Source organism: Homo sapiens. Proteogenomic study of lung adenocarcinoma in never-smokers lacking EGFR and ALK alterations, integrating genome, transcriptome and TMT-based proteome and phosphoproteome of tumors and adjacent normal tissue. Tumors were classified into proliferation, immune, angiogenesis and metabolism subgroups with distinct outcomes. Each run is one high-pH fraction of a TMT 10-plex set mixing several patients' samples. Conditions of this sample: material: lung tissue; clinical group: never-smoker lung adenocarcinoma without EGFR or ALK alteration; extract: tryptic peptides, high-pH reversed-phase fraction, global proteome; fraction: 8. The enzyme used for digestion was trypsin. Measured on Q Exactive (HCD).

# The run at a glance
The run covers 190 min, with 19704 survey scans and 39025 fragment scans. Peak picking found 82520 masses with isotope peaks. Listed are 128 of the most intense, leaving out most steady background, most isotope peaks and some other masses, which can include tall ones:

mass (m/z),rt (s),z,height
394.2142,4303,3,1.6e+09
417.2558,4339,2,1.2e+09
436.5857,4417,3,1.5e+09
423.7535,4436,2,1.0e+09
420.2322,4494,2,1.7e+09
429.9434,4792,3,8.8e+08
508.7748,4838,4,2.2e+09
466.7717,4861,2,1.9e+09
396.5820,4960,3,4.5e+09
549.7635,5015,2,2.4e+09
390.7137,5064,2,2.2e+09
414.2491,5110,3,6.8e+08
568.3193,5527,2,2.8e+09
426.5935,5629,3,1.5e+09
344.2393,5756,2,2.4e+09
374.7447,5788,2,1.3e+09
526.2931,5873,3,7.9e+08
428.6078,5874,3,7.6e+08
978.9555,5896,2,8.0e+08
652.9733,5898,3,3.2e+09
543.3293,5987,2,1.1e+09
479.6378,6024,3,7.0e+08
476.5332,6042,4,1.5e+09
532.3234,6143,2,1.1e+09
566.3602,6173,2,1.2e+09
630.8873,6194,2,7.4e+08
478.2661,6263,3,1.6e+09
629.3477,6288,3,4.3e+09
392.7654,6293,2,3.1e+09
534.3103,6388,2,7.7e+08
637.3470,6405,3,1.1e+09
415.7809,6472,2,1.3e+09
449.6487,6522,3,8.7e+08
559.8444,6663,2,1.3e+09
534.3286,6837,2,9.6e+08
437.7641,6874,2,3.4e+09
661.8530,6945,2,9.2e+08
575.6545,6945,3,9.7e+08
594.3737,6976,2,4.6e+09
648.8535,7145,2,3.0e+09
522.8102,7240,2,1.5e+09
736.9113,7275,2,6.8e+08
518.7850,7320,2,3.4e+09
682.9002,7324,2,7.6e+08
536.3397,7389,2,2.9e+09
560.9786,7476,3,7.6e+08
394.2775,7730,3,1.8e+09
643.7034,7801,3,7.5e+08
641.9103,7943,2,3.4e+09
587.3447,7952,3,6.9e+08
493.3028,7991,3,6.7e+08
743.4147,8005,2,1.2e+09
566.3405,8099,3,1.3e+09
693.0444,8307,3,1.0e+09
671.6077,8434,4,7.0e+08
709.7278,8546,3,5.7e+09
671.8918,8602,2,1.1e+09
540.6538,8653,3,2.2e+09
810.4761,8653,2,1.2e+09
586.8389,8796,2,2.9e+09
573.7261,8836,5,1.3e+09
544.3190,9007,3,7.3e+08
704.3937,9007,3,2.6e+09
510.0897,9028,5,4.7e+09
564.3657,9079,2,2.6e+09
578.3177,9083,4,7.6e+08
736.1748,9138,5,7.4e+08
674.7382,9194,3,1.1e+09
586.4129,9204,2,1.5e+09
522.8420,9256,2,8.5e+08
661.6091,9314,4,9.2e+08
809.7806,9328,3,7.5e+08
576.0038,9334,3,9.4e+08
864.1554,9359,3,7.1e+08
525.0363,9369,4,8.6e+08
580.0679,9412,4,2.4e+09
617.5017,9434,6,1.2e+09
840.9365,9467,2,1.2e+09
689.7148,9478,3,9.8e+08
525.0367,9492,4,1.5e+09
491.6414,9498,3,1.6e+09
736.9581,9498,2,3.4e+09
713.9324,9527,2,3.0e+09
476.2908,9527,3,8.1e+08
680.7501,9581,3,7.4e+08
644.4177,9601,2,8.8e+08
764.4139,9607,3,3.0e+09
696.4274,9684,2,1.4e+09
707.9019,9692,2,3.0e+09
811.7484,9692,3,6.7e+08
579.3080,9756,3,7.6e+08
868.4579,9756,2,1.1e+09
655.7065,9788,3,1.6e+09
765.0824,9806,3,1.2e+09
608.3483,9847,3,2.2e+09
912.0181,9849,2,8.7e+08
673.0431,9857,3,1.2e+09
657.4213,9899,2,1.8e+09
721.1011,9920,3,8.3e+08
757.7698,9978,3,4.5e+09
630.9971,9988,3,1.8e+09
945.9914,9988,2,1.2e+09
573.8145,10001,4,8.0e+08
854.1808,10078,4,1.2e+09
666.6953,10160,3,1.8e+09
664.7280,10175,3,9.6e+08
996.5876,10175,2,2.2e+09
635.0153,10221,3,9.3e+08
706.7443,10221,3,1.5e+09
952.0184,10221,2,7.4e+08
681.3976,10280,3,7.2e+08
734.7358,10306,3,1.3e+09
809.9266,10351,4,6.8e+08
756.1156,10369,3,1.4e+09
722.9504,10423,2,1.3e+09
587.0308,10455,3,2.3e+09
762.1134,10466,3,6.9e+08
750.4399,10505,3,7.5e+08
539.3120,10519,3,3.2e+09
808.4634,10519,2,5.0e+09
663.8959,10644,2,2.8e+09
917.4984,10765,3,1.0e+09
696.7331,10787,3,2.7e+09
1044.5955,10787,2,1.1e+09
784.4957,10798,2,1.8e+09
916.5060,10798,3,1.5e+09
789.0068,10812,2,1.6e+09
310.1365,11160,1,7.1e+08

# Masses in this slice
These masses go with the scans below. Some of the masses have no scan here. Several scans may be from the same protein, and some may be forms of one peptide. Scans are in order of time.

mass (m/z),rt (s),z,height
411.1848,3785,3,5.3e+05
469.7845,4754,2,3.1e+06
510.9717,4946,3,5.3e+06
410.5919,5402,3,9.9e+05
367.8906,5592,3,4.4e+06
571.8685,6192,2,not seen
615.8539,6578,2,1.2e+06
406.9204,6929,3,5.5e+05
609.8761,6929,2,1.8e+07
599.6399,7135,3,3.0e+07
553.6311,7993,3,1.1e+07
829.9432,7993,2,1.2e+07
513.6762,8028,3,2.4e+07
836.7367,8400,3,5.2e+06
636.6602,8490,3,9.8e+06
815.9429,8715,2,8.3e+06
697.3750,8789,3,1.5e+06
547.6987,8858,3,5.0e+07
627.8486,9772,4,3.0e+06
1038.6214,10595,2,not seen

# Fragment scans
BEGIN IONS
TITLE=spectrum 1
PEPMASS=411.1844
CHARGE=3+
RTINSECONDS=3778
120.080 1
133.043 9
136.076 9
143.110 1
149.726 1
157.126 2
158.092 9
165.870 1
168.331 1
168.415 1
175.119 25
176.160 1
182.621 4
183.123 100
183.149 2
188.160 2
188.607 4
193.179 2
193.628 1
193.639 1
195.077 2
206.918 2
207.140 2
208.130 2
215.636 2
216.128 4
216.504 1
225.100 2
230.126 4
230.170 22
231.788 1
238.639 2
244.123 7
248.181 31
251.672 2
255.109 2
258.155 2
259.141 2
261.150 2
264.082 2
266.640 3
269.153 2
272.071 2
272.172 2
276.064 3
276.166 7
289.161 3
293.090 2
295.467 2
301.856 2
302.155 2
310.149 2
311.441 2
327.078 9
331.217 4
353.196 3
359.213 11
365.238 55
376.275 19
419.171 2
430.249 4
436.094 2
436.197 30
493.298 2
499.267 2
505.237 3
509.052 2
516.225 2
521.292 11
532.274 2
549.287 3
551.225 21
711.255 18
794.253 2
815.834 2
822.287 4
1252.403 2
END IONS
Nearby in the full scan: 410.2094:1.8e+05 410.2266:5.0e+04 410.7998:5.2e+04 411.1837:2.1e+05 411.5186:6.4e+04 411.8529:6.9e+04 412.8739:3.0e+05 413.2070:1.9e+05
Shortlist:
1. [TMT6plex]-YQC[Carbamidomethyl]DC[Carbamidomethyl]TR, 0.99
Labelled peaks: 133.043 immonium C(cam); 136.076 immonium Y; 158.092 y1-NH3; 175.119 y1; 230.170 whole tag; 258.155 y2-H2O; 259.141 y2-NH3; 276.166 y2; 365.238 a1; 419.171 y3-NH3; 436.094 internal C[Carbamidomethyl]DC[Carbamidomethyl]; 436.197 y3; 493.298 a2; 521.292 b2; 551.225 y4; 711.255 y5; 822.287 y6-NH3

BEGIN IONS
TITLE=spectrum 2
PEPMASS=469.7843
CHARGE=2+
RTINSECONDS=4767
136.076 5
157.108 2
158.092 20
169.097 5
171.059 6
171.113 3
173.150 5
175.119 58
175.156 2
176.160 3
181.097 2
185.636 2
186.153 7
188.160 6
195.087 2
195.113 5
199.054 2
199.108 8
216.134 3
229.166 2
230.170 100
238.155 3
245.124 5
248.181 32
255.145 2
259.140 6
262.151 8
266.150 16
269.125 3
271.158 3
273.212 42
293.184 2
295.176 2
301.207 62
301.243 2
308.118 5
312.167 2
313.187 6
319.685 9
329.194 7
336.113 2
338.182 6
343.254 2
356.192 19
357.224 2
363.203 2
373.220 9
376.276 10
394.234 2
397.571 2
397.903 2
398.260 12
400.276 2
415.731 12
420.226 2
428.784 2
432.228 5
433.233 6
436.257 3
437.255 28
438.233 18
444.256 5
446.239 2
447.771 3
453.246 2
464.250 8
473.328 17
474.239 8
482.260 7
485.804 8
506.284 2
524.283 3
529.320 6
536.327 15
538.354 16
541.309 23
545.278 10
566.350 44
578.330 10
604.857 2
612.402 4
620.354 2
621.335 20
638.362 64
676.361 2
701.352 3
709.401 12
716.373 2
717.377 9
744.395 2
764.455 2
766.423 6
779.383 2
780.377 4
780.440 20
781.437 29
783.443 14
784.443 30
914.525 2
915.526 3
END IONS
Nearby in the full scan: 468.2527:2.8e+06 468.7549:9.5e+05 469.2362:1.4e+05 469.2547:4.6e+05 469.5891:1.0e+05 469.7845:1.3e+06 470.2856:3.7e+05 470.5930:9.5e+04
Shortlist:
1. [TMT6plex]-APPAPTR, 0.55
Labelled peaks: 157.108 y1-H2O; 158.092 y1-NH3; 175.119 y1; 230.170 whole tag; 259.140 y2-NH3; 262.151 y5-H2O++; 266.150 internal PPA; 271.158 y5++; 273.212 a1; 301.207 b1; 319.685 y6++; 356.192 y3-NH3; 363.203 internal PPAP; 373.220 y3; 398.260 b2; 444.256 y4; 464.250 internal PPAPT; 524.283 y5-NH3; 538.354 a4; 541.309 y5; 566.350 b4; 620.354 y6-H2O; 621.335 y6-NH3; 638.362 y6; 764.455 b6

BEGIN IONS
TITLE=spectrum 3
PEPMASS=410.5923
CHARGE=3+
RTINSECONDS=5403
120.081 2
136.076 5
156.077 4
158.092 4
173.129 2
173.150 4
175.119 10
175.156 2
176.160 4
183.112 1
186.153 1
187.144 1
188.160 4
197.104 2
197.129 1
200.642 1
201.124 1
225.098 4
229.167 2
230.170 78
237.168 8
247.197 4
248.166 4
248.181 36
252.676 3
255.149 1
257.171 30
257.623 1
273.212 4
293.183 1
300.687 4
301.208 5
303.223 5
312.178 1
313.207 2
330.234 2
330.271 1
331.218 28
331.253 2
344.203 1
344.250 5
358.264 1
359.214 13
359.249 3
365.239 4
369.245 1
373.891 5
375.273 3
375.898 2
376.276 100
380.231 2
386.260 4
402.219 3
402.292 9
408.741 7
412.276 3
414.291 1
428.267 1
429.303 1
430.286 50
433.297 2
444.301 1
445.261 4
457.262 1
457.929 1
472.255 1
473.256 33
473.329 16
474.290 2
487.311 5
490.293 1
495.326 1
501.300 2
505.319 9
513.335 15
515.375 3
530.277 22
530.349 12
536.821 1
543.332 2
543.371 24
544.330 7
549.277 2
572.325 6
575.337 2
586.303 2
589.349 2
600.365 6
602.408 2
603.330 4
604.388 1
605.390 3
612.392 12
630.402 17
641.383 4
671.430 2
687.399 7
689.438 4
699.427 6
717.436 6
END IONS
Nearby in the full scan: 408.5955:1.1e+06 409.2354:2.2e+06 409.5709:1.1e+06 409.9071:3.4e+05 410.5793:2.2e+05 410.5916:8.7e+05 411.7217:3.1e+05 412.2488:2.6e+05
Shortlist:
1. [TMT6plex]-TVLSSHK[TMT6plex], 0.99
Labelled peaks: 173.129 internal LS-CO; 183.112 internal LS-H2O; 197.104 internal SH-CO; 201.124 internal LS; 225.098 internal SH; 230.170 whole tag; 257.171 y2++; 300.687 y3++; 303.223 a1; 331.218 b1; 344.203 y4++; 358.264 y1-H2O; 359.249 y1-NH3; 376.276 y1; 402.292 a2; 412.276 b2-H2O; 430.286 b2; 495.326 y2-H2O; 513.335 y2; 515.375 a3; 543.371 b3; 600.365 y3; 602.408 a4; 612.392 b4-H2O; 630.402 b4; 687.399 y4; 689.438 a5; 699.427 b5-H2O; 717.436 b5

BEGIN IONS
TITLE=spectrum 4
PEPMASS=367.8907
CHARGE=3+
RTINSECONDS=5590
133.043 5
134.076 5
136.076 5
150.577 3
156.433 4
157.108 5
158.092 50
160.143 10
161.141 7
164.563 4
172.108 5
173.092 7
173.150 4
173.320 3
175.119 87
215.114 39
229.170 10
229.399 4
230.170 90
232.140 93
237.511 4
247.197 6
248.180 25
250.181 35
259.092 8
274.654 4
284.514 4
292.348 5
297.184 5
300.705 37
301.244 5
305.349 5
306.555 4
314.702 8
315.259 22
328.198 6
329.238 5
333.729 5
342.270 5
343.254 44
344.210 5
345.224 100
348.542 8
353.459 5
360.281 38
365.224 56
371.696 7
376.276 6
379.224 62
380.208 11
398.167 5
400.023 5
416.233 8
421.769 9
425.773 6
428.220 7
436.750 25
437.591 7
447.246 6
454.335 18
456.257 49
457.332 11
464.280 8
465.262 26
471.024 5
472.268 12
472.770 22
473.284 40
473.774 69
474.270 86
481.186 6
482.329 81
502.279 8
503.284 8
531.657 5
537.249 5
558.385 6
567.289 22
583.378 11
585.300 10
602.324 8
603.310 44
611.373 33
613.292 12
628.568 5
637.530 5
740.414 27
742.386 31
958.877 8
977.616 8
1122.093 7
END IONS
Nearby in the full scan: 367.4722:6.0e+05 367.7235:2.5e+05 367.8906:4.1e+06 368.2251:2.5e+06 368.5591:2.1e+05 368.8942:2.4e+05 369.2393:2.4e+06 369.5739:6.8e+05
Shortlist:
1. [TMT6plex]-LREELGR, 0.80
2. [TMT6plex]-IREELGR, 0.20
Labelled peaks for the first candidate: 157.108 y1-H2O; 158.092 y1-NH3; 175.119 y1; 215.114 y2-NH3; 230.170 whole tag; 232.140 y2; 250.181 b2++; 259.092 internal EE; 314.702 b3++; 315.259 a1; 328.198 y3-NH3; 343.254 b1; 345.224 y3; 371.696 y6-NH3++; 379.224 b4++; 380.208 y6++; 456.257 y4-H2O; 464.280 b6++; 474.270 y4; 482.329 b2-NH3; 585.300 y5-H2O; 603.310 y5; 611.373 b3-NH3; 740.414 b4-NH3; 742.386 y6-NH3

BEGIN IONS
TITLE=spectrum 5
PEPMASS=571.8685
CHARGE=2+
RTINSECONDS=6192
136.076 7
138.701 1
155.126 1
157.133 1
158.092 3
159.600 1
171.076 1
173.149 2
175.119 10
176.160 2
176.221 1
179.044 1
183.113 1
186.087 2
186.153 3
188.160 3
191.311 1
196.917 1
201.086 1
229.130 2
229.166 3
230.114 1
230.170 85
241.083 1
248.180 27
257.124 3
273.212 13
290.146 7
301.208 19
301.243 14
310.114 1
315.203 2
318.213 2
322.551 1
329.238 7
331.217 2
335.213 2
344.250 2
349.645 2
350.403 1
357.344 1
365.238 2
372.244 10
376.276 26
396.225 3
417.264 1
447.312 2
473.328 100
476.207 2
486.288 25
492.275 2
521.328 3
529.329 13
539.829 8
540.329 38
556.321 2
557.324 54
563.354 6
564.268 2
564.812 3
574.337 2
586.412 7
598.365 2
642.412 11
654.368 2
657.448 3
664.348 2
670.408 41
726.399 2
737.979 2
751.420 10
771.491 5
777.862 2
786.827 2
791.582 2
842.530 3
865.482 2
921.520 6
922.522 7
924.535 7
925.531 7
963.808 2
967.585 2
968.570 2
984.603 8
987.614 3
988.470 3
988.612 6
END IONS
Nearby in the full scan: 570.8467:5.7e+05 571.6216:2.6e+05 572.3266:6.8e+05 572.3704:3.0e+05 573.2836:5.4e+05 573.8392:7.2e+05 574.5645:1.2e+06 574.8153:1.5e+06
Shortlist:
1. [TMT6plex]-AANAIPK[TMT6plex], 0.99
Labelled peaks: 158.092 internal AN-CO; 186.087 internal AN; 230.170 whole tag; 257.124 internal ANA; 273.212 a1; 301.208 b1; 344.250 a2; 372.244 b2; 376.276 y1; 396.225 internal NAIP; 473.328 y2; 486.288 b3; 529.329 a4; 557.324 b4; 563.354 p-NH3++; 586.412 y3; 642.412 a5; 657.448 y4; 670.408 b5; 771.491 y5; 842.530 y6

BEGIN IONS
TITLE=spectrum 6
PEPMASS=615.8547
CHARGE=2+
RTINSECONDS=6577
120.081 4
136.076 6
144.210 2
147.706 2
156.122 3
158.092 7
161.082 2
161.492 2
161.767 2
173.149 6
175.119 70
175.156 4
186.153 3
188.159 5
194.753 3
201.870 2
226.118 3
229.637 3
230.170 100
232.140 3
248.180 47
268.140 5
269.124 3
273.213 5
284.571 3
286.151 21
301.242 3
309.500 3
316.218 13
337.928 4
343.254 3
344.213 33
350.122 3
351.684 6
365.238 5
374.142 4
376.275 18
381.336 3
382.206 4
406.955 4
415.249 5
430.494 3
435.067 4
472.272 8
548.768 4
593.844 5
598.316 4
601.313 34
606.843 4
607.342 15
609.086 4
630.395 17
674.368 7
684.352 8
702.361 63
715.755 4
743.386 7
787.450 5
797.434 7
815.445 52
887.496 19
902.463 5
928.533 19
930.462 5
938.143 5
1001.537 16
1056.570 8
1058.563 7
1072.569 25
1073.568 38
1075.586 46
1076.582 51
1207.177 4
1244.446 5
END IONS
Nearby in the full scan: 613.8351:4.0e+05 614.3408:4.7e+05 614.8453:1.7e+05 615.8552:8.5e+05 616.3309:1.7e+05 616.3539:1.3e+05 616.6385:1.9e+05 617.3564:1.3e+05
Shortlist:
1. [TMT6plex]-NAGETLLQR, 0.99
Labelled peaks: 158.092 y1-NH3; 175.119 y1; 230.170 whole tag; 286.151 y2-NH3; 316.218 a1; 344.213 b1; 415.249 b2; 472.272 b3; 601.313 b4; 606.843 p-H2O++; 607.342 p-NH3++; 630.395 y5; 674.368 a5; 684.352 b5-H2O; 702.361 b5; 787.450 a6; 797.434 b6-H2O; 815.445 b6; 887.496 y8; 928.533 b7

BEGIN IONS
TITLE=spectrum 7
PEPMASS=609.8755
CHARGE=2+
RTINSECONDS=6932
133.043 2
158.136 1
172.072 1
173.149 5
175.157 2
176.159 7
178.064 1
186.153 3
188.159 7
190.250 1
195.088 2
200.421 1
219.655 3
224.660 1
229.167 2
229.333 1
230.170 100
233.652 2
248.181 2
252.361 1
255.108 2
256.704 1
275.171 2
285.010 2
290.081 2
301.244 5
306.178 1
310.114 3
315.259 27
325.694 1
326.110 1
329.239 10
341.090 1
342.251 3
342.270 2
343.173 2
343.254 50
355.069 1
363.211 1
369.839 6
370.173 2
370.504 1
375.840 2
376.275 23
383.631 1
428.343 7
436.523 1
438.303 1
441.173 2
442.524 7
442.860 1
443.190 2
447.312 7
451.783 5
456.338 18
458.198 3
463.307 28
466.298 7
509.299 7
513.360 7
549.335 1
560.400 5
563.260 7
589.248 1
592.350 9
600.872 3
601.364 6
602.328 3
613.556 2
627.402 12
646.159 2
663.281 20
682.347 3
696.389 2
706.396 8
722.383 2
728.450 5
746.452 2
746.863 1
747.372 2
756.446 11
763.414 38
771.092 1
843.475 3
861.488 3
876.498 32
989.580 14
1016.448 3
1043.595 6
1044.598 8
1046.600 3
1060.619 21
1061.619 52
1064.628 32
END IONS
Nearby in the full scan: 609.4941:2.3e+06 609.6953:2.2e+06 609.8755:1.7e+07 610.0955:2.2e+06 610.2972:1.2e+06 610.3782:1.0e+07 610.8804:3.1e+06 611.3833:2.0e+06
Shortlist:
1. [TMT6plex]-LIGNESK[TMT6plex], 0.99
Labelled peaks: 230.170 whole tag; 315.259 a1; 343.254 b1; 376.275 y1; 428.343 a2; 456.338 b2; 463.307 y2; 513.360 b3; 592.350 y3; 600.872 p-H2O++; 601.364 p-NH3++; 627.402 b4; 706.396 y4; 728.450 a5; 756.446 b5; 763.414 y5; 843.475 b6; 876.498 y6

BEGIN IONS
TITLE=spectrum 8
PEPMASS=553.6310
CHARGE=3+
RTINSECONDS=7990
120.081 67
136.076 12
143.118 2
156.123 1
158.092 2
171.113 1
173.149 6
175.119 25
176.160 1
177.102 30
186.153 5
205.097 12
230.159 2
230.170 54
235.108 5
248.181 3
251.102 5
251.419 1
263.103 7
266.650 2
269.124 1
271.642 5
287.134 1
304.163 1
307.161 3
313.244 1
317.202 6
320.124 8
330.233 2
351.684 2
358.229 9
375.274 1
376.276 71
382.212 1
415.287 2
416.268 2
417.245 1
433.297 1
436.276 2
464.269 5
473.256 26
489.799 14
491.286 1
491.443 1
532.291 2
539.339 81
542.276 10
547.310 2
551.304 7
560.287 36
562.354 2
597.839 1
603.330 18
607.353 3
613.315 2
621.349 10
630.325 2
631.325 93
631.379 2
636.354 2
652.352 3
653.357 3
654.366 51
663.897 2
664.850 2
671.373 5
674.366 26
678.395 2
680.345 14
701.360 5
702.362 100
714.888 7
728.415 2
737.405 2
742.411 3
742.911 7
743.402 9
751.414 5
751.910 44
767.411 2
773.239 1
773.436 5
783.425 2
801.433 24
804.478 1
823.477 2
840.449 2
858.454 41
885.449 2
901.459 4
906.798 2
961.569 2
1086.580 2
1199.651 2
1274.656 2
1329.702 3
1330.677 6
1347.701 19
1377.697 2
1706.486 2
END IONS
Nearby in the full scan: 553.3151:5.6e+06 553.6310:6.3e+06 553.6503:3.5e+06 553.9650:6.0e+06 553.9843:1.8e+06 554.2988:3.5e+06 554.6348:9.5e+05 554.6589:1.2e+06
Shortlist:
1. [TMT6plex]-QDSAAVGFDYK[TMT6plex], 0.99
Labelled peaks: 120.081 immonium F; 136.076 immonium Y; 143.118 internal AV-CO; 171.113 internal AV; 177.102 internal GF-CO; 205.097 internal GF; 230.170 whole tag; 235.108 internal FD-CO; 263.103 internal FD; 320.124 internal GFD; 330.233 a1; 358.229 b1; 376.276 y1; 473.256 b2; 532.291 a3; 539.339 y2; 542.276 b3-H2O; 560.287 b3; 603.330 a4; 613.315 b4-H2O; 631.325 b4; 636.354 y3-H2O; 654.366 y3; 674.366 a5; 702.362 b5; 773.436 a6; 783.425 b6-H2O; 801.433 b6; 840.449 b7-H2O; 858.454 b7

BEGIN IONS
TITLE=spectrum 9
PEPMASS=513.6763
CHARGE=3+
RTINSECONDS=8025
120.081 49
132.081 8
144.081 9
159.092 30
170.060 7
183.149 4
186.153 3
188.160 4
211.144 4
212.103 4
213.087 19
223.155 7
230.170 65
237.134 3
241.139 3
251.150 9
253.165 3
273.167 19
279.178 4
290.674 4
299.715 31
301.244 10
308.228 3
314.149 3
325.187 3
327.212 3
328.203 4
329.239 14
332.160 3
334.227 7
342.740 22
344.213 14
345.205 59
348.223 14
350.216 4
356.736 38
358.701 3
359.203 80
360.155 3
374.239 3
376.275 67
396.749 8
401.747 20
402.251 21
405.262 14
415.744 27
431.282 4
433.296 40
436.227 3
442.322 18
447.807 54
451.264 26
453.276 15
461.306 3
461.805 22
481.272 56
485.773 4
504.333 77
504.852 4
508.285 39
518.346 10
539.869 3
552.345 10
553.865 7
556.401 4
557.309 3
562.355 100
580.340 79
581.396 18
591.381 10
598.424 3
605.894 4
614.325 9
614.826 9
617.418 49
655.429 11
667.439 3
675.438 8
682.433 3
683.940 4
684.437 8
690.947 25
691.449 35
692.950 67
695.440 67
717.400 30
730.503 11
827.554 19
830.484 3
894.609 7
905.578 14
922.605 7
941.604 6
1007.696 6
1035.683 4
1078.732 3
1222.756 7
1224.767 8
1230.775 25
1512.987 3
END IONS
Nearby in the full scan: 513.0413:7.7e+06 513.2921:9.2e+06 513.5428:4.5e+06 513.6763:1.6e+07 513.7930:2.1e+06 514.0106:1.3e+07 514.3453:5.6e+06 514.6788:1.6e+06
Shortlist:
1. [TMT6plex]-VLRNPLIAGK[TMT6plex], 0.99
Labelled peaks: 230.170 whole tag; 299.715 b3++; 301.244 a1; 325.187 internal NPL; 329.239 b1; 348.223 b4-NH3++; 356.736 b4++; 376.275 y1; 396.749 b5-NH3++; 405.262 b5++; 433.296 y2; 442.322 b2; 461.805 b6++; 504.333 y3; 518.346 b7++; 553.865 b8++; 581.396 b3-NH3; 598.424 b3; 605.894 y9++; 617.418 y4; 695.440 b4-NH3; 730.503 y5; 827.554 y6; 894.609 a6; 905.578 b6-NH3; 922.605 b6; 941.604 y7; 1007.696 a7; 1035.683 b7

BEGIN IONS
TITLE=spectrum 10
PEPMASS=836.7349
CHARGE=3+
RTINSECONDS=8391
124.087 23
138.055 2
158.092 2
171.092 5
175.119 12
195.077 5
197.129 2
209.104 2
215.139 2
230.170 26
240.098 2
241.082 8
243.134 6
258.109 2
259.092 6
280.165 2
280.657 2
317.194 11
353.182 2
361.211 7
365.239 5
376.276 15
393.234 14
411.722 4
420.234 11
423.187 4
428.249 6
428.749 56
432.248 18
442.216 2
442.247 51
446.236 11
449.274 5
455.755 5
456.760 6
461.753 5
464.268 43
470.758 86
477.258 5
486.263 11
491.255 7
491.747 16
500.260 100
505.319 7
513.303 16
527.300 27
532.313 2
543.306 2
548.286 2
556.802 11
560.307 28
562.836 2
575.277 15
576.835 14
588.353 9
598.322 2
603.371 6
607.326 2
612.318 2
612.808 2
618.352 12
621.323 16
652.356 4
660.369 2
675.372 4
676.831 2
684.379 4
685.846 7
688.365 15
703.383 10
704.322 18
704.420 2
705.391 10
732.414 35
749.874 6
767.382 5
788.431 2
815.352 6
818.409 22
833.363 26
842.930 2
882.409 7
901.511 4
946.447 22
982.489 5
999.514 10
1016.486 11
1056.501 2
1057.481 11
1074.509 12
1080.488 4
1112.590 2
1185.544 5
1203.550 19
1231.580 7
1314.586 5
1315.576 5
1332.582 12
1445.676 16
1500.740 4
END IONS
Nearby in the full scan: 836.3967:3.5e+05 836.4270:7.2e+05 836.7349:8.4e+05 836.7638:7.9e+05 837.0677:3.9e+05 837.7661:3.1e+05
Shortlist:
1. [TMT6plex]-MAQQM[Oxidation]LDLEEQLEEEEAAR, 0.99
Labelled peaks: 158.092 y1-NH3; 175.119 y1; 230.170 whole tag; 317.194 y3; 361.211 b1; 432.248 b2; 446.236 y4; 532.313 a3; 560.307 b3; 575.277 y5; 660.369 a4; 688.365 b4; 704.322 y6; 815.352 y7-H2O; 833.363 y7; 946.447 y8; 999.514 b7-CH4SO; 1056.501 y9-H2O; 1057.481 y9-NH3; 1074.509 y9; 1112.590 b8-CH4SO; 1185.544 y10-H2O; 1203.550 y10; 1314.586 y11-H2O; 1315.576 y11-NH3; 1332.582 y11; 1445.676 y12

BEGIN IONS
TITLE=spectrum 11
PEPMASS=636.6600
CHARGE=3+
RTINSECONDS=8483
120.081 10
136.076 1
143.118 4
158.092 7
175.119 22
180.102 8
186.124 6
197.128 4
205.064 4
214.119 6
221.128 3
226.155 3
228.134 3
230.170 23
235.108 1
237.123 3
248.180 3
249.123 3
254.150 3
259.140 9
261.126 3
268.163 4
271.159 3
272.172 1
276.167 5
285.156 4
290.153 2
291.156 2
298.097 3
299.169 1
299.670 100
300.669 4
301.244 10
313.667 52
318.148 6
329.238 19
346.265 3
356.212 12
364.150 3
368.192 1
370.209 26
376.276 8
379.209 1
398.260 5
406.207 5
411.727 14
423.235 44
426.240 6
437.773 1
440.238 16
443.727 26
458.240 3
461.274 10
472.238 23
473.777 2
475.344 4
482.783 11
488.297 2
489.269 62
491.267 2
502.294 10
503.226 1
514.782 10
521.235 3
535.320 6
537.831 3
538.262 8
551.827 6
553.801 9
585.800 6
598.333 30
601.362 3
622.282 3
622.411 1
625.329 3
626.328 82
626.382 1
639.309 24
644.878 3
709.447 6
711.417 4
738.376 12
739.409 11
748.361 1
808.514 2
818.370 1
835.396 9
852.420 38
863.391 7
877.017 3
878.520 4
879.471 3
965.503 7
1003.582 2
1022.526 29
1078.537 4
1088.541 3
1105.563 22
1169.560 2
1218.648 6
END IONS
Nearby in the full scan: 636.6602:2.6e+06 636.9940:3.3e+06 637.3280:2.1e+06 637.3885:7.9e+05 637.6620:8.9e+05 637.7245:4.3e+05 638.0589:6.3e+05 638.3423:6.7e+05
Shortlist:
1. [TMT6plex]-VC[Carbamidomethyl]HLM[Oxidation]GINVTDFTR, 0.99
Labelled peaks: 120.081 immonium F; 158.092 y1-NH3; 175.119 y1; 186.124 internal NV-CO; 205.064 internal M[Oxidation]G; 214.119 internal NV; 221.128 internal FT-CO; 228.134 internal IN; 230.170 whole tag; 249.123 internal FT; 259.140 y2-NH3; 261.126 internal LM[Oxidation]; 276.167 y2; 285.156 internal GIN; 298.097 internal C[Carbamidomethyl]H; 301.244 a1; 313.667 b3++; 318.148 internal LM[Oxidation]G; 329.238 b1; 364.150 internal TDF; 370.209 b4++; 406.207 y3-NH3; 423.235 y3; 443.727 b5++; 461.274 a2; 472.238 b6++; 489.269 b2; 521.235 y4-NH3; 538.262 y4; 585.800 b8++; 598.333 a3; 622.282 y5-NH3; 626.328 b3; 639.309 y5; 711.417 a4; 738.376 y6; 739.409 b4; 835.396 y7-NH3; 852.420 y7; 879.471 b6-CH4SO; 965.503 y8; 1022.526 y9; 1105.563 y10-CH4SO; 1169.560 y10; 1218.648 y11-CH4SO

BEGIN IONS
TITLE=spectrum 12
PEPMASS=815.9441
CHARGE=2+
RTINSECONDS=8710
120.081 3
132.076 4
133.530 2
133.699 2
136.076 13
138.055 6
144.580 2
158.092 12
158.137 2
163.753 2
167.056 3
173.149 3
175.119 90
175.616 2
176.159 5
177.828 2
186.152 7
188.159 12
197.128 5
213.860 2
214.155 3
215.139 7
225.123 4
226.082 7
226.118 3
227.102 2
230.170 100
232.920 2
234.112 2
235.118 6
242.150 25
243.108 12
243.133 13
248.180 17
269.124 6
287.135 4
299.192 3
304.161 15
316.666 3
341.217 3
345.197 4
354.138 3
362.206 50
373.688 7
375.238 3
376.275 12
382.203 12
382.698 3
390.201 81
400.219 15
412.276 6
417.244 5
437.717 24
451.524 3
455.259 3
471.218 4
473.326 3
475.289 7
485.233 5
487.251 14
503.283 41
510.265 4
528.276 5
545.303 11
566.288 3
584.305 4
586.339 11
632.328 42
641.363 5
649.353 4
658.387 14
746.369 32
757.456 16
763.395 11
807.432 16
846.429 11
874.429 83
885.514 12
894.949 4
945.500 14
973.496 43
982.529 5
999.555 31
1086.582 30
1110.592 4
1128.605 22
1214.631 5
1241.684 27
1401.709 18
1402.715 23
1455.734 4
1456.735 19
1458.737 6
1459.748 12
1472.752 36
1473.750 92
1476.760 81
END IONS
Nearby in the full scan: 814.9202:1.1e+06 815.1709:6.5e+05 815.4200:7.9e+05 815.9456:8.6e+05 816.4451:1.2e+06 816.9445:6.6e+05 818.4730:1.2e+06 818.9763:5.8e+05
Shortlist:
1. [TMT6plex]-C[Carbamidomethyl]IENQVLQLER, 0.99
Labelled peaks: 158.092 y1-NH3; 175.119 y1; 214.155 internal LQ-CO; 215.139 internal IE-CO; 225.123 internal IE-H2O; 230.170 whole tag; 242.150 internal LQ; 243.108 internal NQ; 243.133 internal IE; 287.135 y2-NH3; 304.161 y2; 341.217 internal QVL; 362.206 a1; 390.201 b1; 400.219 y3-NH3; 417.244 y3; 455.259 internal NQVL; 471.218 internal ENQV; 475.289 a2; 485.233 internal IENQ; 503.283 b2; 528.276 y4-NH3; 545.303 y4; 632.328 b3; 641.363 y5-NH3; 658.387 y5; 746.369 b4; 757.456 y6; 807.432 p-NH3++; 846.429 a5; 874.429 b5; 885.514 y7; 945.500 a6; 973.496 b6; 982.529 y8-NH3; 999.555 y8; 1086.582 b7; 1110.592 y9-H2O; 1128.605 y9; 1214.631 b8; 1241.684 y10

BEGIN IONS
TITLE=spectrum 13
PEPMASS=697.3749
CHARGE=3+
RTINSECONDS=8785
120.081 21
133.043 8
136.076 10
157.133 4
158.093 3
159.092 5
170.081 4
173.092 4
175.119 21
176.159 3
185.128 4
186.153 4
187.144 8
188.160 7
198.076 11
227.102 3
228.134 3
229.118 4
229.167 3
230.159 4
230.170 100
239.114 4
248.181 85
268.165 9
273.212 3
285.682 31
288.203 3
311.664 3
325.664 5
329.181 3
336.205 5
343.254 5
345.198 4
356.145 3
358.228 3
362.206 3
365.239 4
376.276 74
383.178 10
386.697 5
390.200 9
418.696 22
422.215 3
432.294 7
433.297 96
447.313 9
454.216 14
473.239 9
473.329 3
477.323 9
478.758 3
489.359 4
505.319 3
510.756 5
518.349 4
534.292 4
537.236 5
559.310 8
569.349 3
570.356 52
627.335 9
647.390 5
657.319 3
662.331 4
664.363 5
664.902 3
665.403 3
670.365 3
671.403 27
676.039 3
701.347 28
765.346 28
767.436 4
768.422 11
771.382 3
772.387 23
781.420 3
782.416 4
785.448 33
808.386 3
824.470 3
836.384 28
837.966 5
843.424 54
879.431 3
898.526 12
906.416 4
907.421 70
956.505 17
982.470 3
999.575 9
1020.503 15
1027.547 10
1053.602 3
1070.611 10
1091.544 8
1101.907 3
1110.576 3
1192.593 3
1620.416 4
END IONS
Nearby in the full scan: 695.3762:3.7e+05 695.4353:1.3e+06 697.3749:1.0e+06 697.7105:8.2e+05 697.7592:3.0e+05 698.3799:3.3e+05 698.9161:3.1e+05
Shortlist:
1. [TMT6plex]-C[Carbamidomethyl]M[Oxidation]LDAALATLNTHGK[TMT6plex], 0.99
Labelled peaks: 133.043 immonium C(cam); 157.133 internal AL-CO; 173.092 internal AT; 185.128 internal AL; 228.134 internal LN; 229.118 internal LD; 230.170 whole tag; 239.114 internal TH; 285.682 y3++; 329.181 internal TLN; 336.205 y4++; 362.206 a1; 376.276 y1; 390.200 b1; 433.297 y2; 473.239 b2-CH4SO; 537.236 b2; 570.356 y3; 671.403 y4; 676.039 p-CH4SO+++; 701.347 b4-CH4SO; 765.346 b4; 767.436 y5-H2O; 768.422 y5-NH3; 772.387 b5-CH4SO; 785.448 y5; 808.386 a5; 836.384 b5; 843.424 b6-CH4SO; 879.431 a6; 898.526 y6; 907.421 b6; 956.505 b7-CH4SO; 999.575 y7; 1020.503 b7; 1027.547 b8-CH4SO; 1070.611 y8; 1091.544 b8; 1192.593 b9

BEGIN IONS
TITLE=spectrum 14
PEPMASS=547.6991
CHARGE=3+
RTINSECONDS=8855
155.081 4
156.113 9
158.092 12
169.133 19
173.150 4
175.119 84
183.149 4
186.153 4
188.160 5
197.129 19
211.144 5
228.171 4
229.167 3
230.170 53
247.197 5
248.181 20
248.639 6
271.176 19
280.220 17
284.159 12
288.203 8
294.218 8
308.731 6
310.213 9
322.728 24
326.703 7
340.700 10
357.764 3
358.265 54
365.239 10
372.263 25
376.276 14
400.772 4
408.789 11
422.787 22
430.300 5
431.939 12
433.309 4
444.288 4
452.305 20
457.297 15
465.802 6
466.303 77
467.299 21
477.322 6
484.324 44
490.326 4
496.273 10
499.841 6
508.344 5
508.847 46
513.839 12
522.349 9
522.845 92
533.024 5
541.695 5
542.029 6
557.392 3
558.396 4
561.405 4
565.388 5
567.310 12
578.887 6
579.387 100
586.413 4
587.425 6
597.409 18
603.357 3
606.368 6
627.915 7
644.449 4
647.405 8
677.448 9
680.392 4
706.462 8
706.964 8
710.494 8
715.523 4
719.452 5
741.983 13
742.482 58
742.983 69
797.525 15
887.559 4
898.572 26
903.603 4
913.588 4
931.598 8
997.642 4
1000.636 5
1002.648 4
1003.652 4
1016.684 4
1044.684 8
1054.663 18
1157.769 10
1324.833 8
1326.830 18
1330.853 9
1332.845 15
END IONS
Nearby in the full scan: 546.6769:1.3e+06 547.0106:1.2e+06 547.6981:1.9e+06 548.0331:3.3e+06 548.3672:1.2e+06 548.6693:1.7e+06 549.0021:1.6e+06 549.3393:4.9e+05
Shortlist:
1. [TMT6plex]-K[TMT6plex]GVTSILPVLR, 0.99
Labelled peaks: 158.092 y1-NH3; 169.133 internal PV-CO; 175.119 y1; 183.149 internal LP-CO; 197.129 internal PV; 211.144 internal LP; 230.170 whole tag; 271.176 y2-NH3; 288.203 y2; 294.218 b1++; 310.213 internal LPV; 322.728 b2++; 372.263 b3++; 422.787 b4++; 457.297 b5-H2O++; 466.303 b5++; 467.299 y4-NH3; 484.324 y4; 513.839 b6-H2O++; 522.845 b6++; 541.695 p-H2O+++; 542.029 p-NH3+++; 579.387 b7++; 587.425 b1; 597.409 y5; 627.915 b8++; 644.449 b2; 677.448 b9++; 710.494 y6; 715.523 a3; 797.525 y7; 898.572 y8; 903.603 a5; 913.588 b5-H2O; 931.598 b5; 997.642 y9; 1016.684 a6; 1044.684 b6; 1054.663 y10; 1157.769 b7

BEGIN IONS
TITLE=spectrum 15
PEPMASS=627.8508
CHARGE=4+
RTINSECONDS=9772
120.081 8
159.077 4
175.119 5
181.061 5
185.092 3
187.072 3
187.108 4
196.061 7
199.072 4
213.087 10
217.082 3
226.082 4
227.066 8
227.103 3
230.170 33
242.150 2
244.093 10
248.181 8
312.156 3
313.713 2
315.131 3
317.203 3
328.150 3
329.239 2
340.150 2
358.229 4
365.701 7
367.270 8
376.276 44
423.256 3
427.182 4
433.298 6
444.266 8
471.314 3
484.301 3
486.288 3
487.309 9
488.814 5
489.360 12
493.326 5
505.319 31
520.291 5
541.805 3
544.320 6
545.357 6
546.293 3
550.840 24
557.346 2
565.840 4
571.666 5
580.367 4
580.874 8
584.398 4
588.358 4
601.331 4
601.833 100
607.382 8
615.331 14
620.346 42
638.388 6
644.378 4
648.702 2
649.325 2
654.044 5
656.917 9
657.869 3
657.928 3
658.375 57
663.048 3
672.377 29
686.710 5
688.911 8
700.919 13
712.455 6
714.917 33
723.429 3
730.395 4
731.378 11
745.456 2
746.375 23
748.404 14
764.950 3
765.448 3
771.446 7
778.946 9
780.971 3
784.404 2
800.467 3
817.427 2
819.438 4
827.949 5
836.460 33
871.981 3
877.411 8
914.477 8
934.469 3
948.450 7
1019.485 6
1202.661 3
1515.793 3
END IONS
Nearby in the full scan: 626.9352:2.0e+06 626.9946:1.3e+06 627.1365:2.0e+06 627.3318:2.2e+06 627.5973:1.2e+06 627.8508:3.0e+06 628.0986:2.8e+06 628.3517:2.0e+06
Shortlist:
1. [TMT6plex]-QQEMMAALTDAIQDK[TMT6plex]K[TMT6plex], 0.99
Labelled peaks: 230.170 whole tag; 358.229 b1; 367.270 y2++; 376.276 y1; 486.288 b2; 488.814 y4++; 545.357 y5++; 580.874 y6++; 615.331 b3; 638.388 y7++; 688.911 y8++; 745.456 y9++; 746.375 b4; 780.971 y10++; 877.411 b5; 948.450 b6; 1019.485 b7

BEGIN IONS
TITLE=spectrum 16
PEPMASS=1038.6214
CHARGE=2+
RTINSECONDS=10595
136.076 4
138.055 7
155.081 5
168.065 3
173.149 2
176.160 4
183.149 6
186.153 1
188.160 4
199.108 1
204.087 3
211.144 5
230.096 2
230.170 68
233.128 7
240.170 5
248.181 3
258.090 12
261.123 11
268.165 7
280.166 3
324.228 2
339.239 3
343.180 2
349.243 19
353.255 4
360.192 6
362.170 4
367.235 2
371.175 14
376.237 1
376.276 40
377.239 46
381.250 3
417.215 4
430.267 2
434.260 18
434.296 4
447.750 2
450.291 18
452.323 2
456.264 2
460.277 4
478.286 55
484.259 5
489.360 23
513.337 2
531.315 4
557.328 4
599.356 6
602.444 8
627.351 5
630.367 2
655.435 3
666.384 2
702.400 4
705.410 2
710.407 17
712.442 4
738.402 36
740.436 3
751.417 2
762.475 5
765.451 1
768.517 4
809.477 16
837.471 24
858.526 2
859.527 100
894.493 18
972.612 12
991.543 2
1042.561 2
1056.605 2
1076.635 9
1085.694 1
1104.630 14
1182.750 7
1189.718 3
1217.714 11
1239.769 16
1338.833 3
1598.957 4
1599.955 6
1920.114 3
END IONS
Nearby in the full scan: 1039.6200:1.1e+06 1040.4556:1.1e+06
Shortlist:
1. [TMT6plex]-FTPYVGPIIPC[Carbamidomethyl]ILK[TMT6plex], 0.99
Labelled peaks: 136.076 immonium Y; 155.081 internal GP; 183.149 internal PI-CO; 199.108 internal TP; 211.144 internal PI; 230.096 internal PC[Carbamidomethyl]-CO; 230.170 whole tag; 233.128 internal PY-CO; 258.090 internal PC[Carbamidomethyl]; 261.123 internal PY; 268.165 internal GPI; 324.228 internal PII; 349.243 a1; 360.192 internal PYV; 362.170 internal TPY; 367.235 internal VGPI; 371.175 internal IPC[Carbamidomethyl]; 376.276 y1; 377.239 b1; 381.250 internal GPII; 417.215 internal PYVG; 450.291 a2; 460.277 b2-H2O; 478.286 b2; 484.259 internal IIPC[Carbamidomethyl]; 489.360 y2; 557.328 b3-H2O; 602.444 y3; 627.351 internal PYVGPI; 710.407 a4; 738.402 b4; 762.475 y4; 809.477 a5; 837.471 b5; 859.527 y5; 894.493 b6; 972.612 y6; 991.543 b7; 1076.635 a8; 1085.694 y7; 1104.630 b8; 1182.750 y8; 1189.718 a9; 1217.714 b9; 1239.769 y9; 1338.833 y10; 1598.957 y12; 1599.955 y12 isotope

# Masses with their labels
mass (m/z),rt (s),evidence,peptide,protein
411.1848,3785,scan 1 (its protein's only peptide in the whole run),[TMT6plex]-YQC[Carbamidomethyl]DC[Carbamidomethyl]TR,PTGS1 (rests on one peptide)
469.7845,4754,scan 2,[TMT6plex]-APPAPTR (uncertain),"CADPS2 (or a close relative), if the peptide is right"
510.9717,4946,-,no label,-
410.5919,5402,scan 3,[TMT6plex]-TVLSSHK[TMT6plex],GCN1
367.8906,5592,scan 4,[TMT6plex]-LREELGR (I or L uncertain),BCOR (or a close relative)
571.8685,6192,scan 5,[TMT6plex]-AANAIPK[TMT6plex],MYH11
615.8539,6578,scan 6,[TMT6plex]-NAGETLLQR,BCOR (or a close relative)
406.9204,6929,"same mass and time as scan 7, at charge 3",[TMT6plex]-LIGNESK[TMT6plex],GCN1
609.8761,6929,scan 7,[TMT6plex]-LIGNESK[TMT6plex],GCN1
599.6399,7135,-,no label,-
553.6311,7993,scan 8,[TMT6plex]-QDSAAVGFDYK[TMT6plex],CTTN
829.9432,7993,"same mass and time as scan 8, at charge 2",[TMT6plex]-QDSAAVGFDYK[TMT6plex],CTTN
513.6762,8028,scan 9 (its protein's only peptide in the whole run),[TMT6plex]-VLRNPLIAGK[TMT6plex],SNRPD2 (rests on one peptide)
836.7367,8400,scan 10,[TMT6plex]-MAQQM[Oxidation]LDLEEQLEEEEAAR,MYH11
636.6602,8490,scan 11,[TMT6plex]-VC[Carbamidomethyl]HLM[Oxidation]GINVTDFTR,MYH11
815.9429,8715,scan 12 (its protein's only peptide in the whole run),[TMT6plex]-C[Carbamidomethyl]IENQVLQLER,NADSYN1 (rests on one peptide)
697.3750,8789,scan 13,[TMT6plex]-C[Carbamidomethyl]M[Oxidation]LDAALATLNTHGK[TMT6plex],GCN1
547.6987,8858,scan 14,[TMT6plex]-K[TMT6plex]GVTSILPVLR,GCN1
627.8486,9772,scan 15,[TMT6plex]-QQEMMAALTDAIQDK[TMT6plex]K[TMT6plex],GCN1
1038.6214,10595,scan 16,[TMT6plex]-FTPYVGPIIPC[Carbamidomethyl]ILK[TMT6plex],GCN1

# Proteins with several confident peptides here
- Scans 3, 7, 13, 14, 15 and 16: 6 peptides of Stalled ribosome sensor GCN1 (GCN1, Q92616). These scans cover residues 610-616, 1275-1289, 1415-1430, 1771-1784, 2241-2247 and 2259-2269 of its 2671 residues.
- Scans 4 and 6: 2 peptides of BCL-6 corepressor (BCOR, Q6W2J9). These scans cover residues 855-861 and 1461-1469 of its 1755 residues. Each could also come from a close relative.
- Scans 5, 10 and 11: 3 peptides of Myosin-11 (MYH11, P35749). These scans cover residues 381-394, 732-738 and 948-966 of its 1972 residues.